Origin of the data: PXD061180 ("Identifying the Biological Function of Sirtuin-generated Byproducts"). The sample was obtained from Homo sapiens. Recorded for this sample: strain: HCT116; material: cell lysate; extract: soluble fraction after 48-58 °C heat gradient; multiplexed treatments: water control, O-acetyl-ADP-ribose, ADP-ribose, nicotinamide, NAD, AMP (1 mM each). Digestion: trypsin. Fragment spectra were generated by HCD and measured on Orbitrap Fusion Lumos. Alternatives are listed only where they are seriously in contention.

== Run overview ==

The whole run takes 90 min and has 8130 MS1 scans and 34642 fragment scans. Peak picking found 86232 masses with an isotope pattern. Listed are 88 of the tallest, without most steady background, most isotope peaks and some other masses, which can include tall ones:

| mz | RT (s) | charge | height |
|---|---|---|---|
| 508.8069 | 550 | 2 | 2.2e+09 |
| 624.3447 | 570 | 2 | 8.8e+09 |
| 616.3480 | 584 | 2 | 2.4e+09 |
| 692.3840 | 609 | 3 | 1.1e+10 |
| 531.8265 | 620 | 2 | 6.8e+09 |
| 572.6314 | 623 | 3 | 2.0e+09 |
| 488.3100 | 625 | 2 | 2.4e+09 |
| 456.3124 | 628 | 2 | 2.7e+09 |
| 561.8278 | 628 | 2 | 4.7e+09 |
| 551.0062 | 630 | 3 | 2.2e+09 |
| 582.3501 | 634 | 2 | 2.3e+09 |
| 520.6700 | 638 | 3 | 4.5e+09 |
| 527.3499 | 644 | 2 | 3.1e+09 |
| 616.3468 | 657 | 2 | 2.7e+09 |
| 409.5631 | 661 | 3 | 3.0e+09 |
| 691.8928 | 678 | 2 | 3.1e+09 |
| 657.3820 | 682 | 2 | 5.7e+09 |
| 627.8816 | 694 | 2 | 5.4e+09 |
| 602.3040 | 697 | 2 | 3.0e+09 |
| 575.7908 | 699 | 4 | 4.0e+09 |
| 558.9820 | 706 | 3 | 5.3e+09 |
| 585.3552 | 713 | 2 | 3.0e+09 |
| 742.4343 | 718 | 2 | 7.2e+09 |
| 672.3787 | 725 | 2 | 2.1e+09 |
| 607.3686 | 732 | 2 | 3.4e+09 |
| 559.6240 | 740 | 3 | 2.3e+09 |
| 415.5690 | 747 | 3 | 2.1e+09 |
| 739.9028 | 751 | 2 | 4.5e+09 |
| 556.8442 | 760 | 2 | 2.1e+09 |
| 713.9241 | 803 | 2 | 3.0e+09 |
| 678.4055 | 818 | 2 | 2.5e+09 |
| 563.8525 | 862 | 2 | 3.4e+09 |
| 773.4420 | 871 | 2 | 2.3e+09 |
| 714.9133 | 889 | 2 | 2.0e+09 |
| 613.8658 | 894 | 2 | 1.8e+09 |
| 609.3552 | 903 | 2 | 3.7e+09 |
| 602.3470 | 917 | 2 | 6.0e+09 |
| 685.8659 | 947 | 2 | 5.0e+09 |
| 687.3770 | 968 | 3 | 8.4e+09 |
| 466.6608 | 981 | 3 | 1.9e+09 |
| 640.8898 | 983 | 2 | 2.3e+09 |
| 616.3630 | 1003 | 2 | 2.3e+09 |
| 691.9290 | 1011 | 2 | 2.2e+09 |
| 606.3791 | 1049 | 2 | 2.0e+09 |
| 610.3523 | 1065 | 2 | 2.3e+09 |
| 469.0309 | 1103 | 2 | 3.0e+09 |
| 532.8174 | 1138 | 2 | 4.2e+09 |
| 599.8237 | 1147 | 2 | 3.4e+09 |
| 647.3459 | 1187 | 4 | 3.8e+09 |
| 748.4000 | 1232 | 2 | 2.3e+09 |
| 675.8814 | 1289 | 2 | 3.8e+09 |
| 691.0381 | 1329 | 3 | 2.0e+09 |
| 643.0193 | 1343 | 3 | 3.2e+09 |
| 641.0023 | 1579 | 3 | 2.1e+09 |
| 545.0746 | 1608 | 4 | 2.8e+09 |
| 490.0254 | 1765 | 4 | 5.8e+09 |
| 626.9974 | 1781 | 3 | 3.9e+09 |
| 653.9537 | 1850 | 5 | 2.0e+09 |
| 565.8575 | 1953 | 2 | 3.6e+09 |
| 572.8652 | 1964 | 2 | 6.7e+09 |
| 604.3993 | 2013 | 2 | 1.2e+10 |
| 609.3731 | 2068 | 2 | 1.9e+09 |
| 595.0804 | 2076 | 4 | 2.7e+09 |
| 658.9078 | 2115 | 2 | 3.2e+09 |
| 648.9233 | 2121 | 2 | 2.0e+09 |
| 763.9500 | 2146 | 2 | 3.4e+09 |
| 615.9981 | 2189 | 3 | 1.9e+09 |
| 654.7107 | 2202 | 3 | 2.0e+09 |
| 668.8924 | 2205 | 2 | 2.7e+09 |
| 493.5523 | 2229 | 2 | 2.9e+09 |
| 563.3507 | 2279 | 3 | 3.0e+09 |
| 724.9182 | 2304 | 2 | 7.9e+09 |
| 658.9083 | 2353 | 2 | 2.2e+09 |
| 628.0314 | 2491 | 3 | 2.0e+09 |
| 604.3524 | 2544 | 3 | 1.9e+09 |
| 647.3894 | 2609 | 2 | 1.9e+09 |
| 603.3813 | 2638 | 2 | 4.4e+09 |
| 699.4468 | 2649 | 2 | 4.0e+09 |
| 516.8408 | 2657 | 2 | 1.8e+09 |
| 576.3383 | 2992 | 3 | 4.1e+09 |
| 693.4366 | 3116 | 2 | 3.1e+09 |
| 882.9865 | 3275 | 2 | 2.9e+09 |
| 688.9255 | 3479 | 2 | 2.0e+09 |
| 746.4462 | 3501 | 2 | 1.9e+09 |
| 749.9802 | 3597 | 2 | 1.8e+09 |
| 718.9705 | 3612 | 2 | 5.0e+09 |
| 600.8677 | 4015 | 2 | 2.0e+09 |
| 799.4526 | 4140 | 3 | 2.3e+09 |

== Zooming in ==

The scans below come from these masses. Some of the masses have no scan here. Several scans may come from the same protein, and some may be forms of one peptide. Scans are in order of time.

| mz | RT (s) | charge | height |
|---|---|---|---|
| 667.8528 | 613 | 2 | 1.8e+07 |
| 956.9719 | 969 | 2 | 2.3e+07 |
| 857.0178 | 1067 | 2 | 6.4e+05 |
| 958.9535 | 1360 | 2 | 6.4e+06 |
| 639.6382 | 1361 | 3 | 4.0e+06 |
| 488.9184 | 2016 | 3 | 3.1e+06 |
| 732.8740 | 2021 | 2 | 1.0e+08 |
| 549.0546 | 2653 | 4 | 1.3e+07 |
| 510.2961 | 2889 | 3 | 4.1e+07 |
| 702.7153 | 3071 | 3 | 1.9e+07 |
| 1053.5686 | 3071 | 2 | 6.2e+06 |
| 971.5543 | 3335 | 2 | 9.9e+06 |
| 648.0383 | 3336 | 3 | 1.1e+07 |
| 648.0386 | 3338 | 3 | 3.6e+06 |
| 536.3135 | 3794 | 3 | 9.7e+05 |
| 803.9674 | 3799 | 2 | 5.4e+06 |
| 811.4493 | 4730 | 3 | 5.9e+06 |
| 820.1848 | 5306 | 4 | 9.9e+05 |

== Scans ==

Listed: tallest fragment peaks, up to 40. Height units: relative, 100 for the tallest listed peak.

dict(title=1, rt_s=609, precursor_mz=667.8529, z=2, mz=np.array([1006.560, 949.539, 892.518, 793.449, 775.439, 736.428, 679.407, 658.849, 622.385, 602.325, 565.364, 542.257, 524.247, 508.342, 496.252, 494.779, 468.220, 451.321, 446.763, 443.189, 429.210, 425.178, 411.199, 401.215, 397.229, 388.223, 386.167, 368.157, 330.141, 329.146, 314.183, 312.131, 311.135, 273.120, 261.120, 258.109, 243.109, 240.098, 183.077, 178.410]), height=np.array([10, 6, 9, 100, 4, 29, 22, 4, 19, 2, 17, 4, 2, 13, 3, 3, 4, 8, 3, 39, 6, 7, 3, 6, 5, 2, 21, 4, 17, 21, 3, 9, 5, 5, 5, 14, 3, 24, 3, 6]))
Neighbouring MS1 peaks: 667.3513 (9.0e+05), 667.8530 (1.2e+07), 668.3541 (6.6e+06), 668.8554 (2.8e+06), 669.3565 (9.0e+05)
Match: (+42.01)-ASGAGGVGGGGGGK(+304.21)
Match probability: 99%
Source protein: Nuclear pore complex protein Nup153 (NUP153, P49790)
Interpreted peaks: b2-H2O at 183.077, b3-H2O at 240.098, GAGG internal at 243.109, b3 at 258.109, SGAG internal at 273.120, b4-H2O at 311.135, b4 at 329.146, b5-H2O at 368.157, b5 at 386.167, y7^2 at 397.229, b6-H2O at 425.178, b6 at 443.189, y8^2 at 446.763, y1 at 451.321, y2 at 508.342, b7-H2O at 524.247, b7 at 542.257, y3 at 565.364, y13-H2O^2 at 602.325, y4 at 622.385, parent-H2O^2 at 658.849, y5 at 679.407, y6 at 736.428, y7 at 793.449, y8 at 892.518, y9 at 949.539, y10 at 1006.560

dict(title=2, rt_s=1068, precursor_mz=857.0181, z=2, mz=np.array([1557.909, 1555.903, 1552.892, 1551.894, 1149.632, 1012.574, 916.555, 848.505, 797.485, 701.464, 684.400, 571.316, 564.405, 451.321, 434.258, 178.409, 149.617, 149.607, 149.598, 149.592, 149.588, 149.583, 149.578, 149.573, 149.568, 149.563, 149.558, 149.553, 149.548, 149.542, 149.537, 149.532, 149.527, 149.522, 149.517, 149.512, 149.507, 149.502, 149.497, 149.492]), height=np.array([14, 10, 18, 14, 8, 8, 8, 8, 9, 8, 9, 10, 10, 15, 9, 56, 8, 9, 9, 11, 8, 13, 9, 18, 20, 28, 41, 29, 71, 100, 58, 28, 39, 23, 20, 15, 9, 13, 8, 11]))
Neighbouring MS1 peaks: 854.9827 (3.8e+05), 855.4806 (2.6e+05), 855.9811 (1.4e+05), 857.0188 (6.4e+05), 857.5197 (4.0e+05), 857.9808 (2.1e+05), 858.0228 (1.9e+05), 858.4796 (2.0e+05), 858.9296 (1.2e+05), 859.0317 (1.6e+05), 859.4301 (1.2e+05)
Match: (+304.21)-EHLLTNHLK(+304.21)
Match probability: 90%
Source protein: RNA-binding protein RO60 (RO60, P10155)
Interpreted peaks: b1 at 434.258, y1 at 451.321, y2 at 564.405, b2 at 571.316, b3 at 684.400, y3 at 701.464, b4 at 797.485, parent-NH3^2 at 848.505, y5 at 916.555, b6 at 1012.574, b7 at 1149.632

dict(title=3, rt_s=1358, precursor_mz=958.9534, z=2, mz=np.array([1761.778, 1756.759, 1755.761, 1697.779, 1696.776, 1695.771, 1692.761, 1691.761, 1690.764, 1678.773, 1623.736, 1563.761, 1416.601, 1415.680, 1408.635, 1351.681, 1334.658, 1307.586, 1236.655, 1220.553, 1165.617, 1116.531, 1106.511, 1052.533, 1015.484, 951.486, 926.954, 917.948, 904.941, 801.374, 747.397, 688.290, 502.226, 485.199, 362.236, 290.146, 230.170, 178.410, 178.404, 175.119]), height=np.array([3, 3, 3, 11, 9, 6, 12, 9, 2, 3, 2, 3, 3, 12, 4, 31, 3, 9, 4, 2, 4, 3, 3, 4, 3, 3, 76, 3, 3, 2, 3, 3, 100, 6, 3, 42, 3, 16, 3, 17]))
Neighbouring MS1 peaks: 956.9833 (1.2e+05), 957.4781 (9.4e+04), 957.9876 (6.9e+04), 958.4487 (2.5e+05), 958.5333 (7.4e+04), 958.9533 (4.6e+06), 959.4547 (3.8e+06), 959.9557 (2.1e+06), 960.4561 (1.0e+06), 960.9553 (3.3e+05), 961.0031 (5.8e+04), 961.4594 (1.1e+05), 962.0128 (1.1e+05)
Match: (+304.21)-GM(+15.99)TSNGFTIADPDDR
Match probability: 99%
Source protein: RNA-binding protein RO60 (RO60, P10155)
Interpreted peaks: y1 at 175.119, y2 at 290.146, b1 at 362.236, y4-NH3 at 485.199, y4 at 502.226, y6 at 688.290, b5-CH4SO at 747.397, y7 at 801.374, parent-CH4SO^2 at 926.954, b7-CH4SO at 951.486, b7 at 1015.484, b8-CH4SO at 1052.533, y10 at 1106.511, b8 at 1116.531, b9-CH4SO at 1165.617, y11 at 1220.553, b10-CH4SO at 1236.655, y12 at 1307.586, b11-CH4SO at 1351.681, y13 at 1408.635, b11 at 1415.680, b13-CH4SO at 1563.761

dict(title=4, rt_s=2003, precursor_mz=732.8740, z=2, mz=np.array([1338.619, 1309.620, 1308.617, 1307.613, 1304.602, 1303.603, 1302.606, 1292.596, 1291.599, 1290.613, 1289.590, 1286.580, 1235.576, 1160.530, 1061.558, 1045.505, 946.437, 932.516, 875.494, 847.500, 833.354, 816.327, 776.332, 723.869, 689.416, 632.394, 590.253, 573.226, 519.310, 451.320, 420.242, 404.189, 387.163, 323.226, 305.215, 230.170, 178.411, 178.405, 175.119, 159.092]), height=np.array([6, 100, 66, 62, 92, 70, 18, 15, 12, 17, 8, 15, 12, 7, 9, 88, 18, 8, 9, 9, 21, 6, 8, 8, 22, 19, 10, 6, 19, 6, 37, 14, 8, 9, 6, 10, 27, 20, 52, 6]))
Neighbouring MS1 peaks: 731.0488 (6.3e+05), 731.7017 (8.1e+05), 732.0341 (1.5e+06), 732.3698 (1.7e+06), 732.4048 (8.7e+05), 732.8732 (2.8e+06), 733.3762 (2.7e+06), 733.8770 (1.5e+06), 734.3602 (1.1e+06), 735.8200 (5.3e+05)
Match: (+304.21)-DVLGWGENDR
Match probability: 99%
Source protein: Serine/threonine-protein phosphatase PP1-gamma catalytic subunit (PPP1CC, P36873)
Interpreted peaks: W immonium at 159.092, y1 at 175.119, intact tag at 305.215, y3-NH3 at 387.163, y3 at 404.189, b1 at 420.242, b2 at 519.310, y5-NH3 at 573.226, y5 at 590.253, b3 at 632.394, b4 at 689.416, parent-H2O^2 at 723.869, y6 at 776.332, y7-NH3 at 816.327, y7 at 833.354, a5 at 847.500, b5 at 875.494, b6 at 932.516, y8 at 946.437, y9 at 1045.505, b7 at 1061.558

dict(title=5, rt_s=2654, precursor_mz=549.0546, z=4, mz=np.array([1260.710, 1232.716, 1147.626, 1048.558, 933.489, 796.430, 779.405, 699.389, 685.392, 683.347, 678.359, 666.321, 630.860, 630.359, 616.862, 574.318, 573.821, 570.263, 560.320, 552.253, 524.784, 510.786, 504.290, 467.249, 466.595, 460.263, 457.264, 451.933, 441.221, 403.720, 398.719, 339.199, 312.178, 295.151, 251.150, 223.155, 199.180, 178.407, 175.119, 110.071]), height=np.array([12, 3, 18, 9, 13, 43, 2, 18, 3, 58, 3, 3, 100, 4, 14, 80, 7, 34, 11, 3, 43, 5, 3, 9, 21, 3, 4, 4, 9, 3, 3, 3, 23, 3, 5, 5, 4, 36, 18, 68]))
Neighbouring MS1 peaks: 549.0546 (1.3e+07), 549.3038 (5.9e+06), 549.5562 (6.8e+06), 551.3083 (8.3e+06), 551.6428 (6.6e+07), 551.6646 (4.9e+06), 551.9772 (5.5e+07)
Match: (+304.21)-TRDELEVIHLIEEHR
Match probability: 99%
Source protein: RNA-binding protein RO60 (RO60, P10155)
Interpreted peaks: H immonium at 110.071, y1 at 175.119, IH-CO internal at 223.155, IH internal at 251.150, y2-NH3 at 295.151, y2 at 312.178, b3^2 at 339.199, y6^2 at 398.719, b4^2 at 403.720, y3 at 441.221, b5^2 at 460.263, b9^3 at 466.595, y7^2 at 467.249, b10^3 at 504.290, b6^2 at 524.784, y4-H2O at 552.253, y4 at 570.263, b7^2 at 574.318, b8^2 at 630.860, y5-NH3 at 666.321, y5 at 683.347, b9^2 at 699.389, y6-NH3 at 779.405, y6 at 796.430, y7 at 933.489, b6 at 1048.558, b7 at 1147.626, a8 at 1232.716, b8 at 1260.710

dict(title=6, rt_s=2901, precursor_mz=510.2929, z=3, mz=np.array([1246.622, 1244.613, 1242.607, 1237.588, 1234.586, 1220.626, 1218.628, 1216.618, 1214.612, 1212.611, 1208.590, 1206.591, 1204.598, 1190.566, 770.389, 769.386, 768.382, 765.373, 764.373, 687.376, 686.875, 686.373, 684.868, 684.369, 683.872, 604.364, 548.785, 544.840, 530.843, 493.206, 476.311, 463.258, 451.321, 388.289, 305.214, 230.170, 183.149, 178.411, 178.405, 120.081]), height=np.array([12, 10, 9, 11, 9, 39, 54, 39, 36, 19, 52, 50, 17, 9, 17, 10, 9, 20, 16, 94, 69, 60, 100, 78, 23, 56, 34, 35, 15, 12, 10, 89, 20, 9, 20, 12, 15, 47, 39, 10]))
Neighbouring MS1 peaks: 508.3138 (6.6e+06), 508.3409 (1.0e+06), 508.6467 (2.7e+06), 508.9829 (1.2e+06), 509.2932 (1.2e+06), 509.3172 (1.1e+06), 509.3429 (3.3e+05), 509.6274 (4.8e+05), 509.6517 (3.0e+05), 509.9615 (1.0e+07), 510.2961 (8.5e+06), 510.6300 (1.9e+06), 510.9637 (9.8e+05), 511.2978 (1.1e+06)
Match: unidentified

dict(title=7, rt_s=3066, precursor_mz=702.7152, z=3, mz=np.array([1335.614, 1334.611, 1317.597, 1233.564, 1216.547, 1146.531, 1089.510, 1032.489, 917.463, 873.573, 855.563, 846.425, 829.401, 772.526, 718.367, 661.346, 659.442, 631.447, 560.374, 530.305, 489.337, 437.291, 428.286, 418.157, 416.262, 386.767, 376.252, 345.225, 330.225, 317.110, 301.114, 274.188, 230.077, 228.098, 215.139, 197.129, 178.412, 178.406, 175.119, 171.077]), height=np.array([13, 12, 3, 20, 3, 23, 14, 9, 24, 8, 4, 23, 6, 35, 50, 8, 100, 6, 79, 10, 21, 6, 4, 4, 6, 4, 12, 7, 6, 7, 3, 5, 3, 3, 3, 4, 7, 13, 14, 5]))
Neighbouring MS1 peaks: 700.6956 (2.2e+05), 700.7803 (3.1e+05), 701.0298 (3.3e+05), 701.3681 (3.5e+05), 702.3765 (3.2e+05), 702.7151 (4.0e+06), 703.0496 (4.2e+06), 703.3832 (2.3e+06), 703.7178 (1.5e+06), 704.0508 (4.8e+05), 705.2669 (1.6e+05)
Match: (+304.21)-AIAVLTSGGDAQGMNAAVR
Match probability: 99%
Source protein: ATP-dependent 6-phosphofructokinase, muscle type (PFKM, P08237)
Interpreted peaks: y1 at 175.119, LT-H2O internal at 197.129, LT internal at 215.139, GGD internal at 230.077, y2 at 274.188, GGDA internal at 301.114, SGGD internal at 317.110, y3 at 345.225, b1 at 376.252, y4 at 416.262, b2 at 489.337, y5 at 530.305, b3 at 560.374, a4 at 631.447, b4 at 659.442, y6 at 661.346, y7 at 718.367, b5 at 772.526, y8-NH3 at 829.401, y8 at 846.425, b6-H2O at 855.563, b6 at 873.573, y9 at 917.463, y10 at 1032.489, y11 at 1089.510, y12 at 1146.531, y13-NH3 at 1216.547, y13 at 1233.564, y14-NH3 at 1317.597, y14 at 1334.611, y14 iso1 at 1335.614

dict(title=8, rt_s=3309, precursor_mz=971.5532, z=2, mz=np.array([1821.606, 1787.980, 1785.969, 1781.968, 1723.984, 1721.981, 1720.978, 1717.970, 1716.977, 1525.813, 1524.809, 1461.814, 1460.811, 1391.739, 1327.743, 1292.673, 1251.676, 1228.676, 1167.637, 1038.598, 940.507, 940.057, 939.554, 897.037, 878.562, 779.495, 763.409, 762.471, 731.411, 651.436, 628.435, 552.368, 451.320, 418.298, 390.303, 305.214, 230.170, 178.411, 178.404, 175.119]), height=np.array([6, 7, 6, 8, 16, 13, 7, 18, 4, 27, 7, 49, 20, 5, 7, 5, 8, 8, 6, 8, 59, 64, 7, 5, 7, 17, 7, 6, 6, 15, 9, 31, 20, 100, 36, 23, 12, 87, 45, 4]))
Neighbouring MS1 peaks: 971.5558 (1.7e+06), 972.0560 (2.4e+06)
Match: (+304.21)-LPLM(+15.99)EC(+57.02)VQVTK(+304.21)
Match probability: 99%
Source protein: ATP-dependent 6-phosphofructokinase, muscle type (PFKM, P08237)
Interpreted peaks: intact tag at 305.214, a1 at 390.303, b1 at 418.298, y1 at 451.320, y2 at 552.368, b3 at 628.435, y3 at 651.436, y4-NH3 at 762.471, y4 at 779.495, y5 at 878.562, parent-CH4SO^2 at 939.554, y6 at 1038.598, y7 at 1167.637, y10-CH4SO at 1460.811, y10 at 1524.809

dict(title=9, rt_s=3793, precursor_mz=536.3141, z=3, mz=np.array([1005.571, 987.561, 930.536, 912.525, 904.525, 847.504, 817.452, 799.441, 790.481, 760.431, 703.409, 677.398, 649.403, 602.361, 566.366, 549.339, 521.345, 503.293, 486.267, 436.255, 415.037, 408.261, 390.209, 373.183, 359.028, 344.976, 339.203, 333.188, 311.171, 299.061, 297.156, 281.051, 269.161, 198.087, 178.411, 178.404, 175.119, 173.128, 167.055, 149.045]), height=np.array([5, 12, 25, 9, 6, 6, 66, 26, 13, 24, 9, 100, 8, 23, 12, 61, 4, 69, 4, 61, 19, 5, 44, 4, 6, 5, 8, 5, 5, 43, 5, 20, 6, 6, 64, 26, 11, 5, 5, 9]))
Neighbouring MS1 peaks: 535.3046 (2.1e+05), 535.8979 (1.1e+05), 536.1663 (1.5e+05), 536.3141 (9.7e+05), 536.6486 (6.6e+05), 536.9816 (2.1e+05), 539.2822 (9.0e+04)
Match: (+304.21)-MLQLGGTVIGSAR
Match probability: 99%
Source protein: ATP-dependent 6-phosphofructokinase, muscle type (PFKM, P08237)
Interpreted peaks: y1 at 175.119, y3 at 333.188, y4-NH3 at 373.183, y4 at 390.209, a1 at 408.261, b1 at 436.255, y5-NH3 at 486.267, y5 at 503.293, a2 at 521.345, b2 at 549.339, y6 at 602.361, a3 at 649.403, b3 at 677.398, y7 at 703.409, y8 at 760.431, b4 at 790.481, y9-H2O at 799.441, y9 at 817.452, b5 at 847.504, b6 at 904.525, y10-H2O at 912.525, y10 at 930.536, b7-H2O at 987.561, b7 at 1005.571

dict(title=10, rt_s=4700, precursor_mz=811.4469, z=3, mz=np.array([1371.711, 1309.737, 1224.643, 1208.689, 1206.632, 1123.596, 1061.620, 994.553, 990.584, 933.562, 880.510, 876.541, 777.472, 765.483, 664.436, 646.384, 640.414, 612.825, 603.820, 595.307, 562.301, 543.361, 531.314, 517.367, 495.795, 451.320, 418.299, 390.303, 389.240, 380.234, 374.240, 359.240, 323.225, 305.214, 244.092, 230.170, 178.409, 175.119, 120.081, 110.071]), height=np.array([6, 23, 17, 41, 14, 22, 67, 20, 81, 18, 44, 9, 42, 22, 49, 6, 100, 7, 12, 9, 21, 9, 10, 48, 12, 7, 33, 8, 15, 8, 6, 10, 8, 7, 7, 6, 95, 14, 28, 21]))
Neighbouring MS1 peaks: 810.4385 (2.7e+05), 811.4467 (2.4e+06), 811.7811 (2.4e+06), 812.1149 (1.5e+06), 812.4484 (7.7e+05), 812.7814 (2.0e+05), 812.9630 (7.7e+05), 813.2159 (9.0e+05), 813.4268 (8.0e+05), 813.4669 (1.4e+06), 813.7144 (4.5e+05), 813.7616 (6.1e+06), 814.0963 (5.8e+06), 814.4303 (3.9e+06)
Match: (+304.21)-IVFTDNETFAGGVHPAIALR
Match probability: 99%
Source protein: RNA-binding protein RO60 (RO60, P10155)
Interpreted peaks: H immonium at 110.071, F immonium at 120.081, y1 at 175.119, NE internal at 244.092, intact tag at 305.214, y3 at 359.240, y7^2 at 389.240, a1 at 390.303, b1 at 418.299, y10^2 at 495.795, b2 at 517.367, y11^2 at 531.314, y5 at 543.361, y6 at 640.414, b3 at 664.436, b4 at 765.483, y7 at 777.472, y8 at 876.541, b5 at 880.510, y9 at 933.562, y10 at 990.584, b6 at 994.553, y11 at 1061.620, b7 at 1123.596, b8-H2O at 1206.632, y12 at 1208.689, b8 at 1224.643, y13 at 1309.737, b9 at 1371.711

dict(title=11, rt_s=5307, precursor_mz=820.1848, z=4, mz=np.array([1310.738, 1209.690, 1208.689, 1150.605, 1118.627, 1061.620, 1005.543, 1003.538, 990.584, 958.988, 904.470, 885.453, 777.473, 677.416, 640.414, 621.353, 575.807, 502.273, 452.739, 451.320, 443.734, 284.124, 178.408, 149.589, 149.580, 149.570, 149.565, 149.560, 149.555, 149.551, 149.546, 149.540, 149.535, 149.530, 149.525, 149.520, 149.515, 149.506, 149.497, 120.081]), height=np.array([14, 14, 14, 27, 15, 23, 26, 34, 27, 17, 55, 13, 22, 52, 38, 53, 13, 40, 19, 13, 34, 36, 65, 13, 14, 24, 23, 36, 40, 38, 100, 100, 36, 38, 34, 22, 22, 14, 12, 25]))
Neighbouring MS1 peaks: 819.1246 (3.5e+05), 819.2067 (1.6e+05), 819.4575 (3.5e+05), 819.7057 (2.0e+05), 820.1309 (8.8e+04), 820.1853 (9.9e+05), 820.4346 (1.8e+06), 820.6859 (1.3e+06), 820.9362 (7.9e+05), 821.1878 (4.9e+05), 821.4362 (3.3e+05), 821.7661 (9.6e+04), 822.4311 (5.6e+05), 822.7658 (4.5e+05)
Relative to scan 10, the neutral mass is about 845.39 Da heavier. Shared peaks include scan 10's y6, y7, y10, y11 and y12.
Match: (+304.21)-TNTPADVFIVFTDNETFAGGVHPAIALR
Match probability: 90%
Source protein: RNA-binding protein RO60 (RO60, P10155)
Interpreted peaks: F immonium at 120.081, PAD internal at 284.124, b3 at 621.353, y6 at 640.414, y7 at 777.473, b6 at 904.470, y10 at 990.584, b7 at 1003.538, y11 at 1061.620, b8 at 1150.605, y12 at 1208.689, y12 iso1 at 1209.690

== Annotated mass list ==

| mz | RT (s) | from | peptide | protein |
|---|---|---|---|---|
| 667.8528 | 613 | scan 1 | (+42.01)-ASGAGGVGGGGGGK(+304.21) | NUP153 |
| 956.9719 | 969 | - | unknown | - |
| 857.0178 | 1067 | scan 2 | (+304.21)-EHLLTNHLK(+304.21) | RO60 |
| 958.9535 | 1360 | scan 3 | (+304.21)-GM(+15.99)TSNGFTIADPDDR | RO60 |
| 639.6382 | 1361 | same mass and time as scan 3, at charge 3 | (+304.21)-GM(+15.99)TSNGFTIADPDDR | RO60 |
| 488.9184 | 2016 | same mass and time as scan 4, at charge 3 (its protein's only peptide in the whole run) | (+304.21)-DVLGWGENDR | PPP1CC (rests on one peptide) |
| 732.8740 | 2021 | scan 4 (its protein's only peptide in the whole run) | (+304.21)-DVLGWGENDR | PPP1CC (rests on one peptide) |
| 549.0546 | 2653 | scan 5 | (+304.21)-TRDELEVIHLIEEHR | RO60 |
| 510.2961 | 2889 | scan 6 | unknown | - |
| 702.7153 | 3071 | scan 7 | (+304.21)-AIAVLTSGGDAQGMNAAVR | PFKM |
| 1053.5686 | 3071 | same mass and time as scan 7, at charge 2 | (+304.21)-AIAVLTSGGDAQGMNAAVR | PFKM |
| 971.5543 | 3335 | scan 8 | (+304.21)-LPLM(+15.99)EC(+57.02)VQVTK(+304.21) | PFKM |
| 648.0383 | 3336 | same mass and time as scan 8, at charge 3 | (+304.21)-LPLM(+15.99)EC(+57.02)VQVTK(+304.21) | PFKM |
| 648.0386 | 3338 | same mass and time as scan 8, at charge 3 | (+304.21)-LPLM(+15.99)EC(+57.02)VQVTK(+304.21) | PFKM |
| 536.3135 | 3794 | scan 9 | (+304.21)-MLQLGGTVIGSAR | PFKM |
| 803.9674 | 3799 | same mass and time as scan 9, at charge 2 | (+304.21)-MLQLGGTVIGSAR | PFKM |
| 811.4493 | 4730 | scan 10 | (+304.21)-IVFTDNETFAGGVHPAIALR | RO60 |
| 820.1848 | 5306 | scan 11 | (+304.21)-TNTPADVFIVFTDNETFAGGVHPAIALR | RO60 |

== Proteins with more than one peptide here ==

- Scans 2, 3, 5, 10 and 11: 5 peptides of RNA-binding protein RO60 (RO60, P10155). These scans cover residues 238-252, 256-264, 457-484 and 500-514 of its 538 residues.
- Scans 7, 8 and 9: 3 peptides of ATP-dependent 6-phosphofructokinase, muscle type (PFKM, P08237). These scans cover residues 17-35, 76-88 and 346-356 of its 780 residues.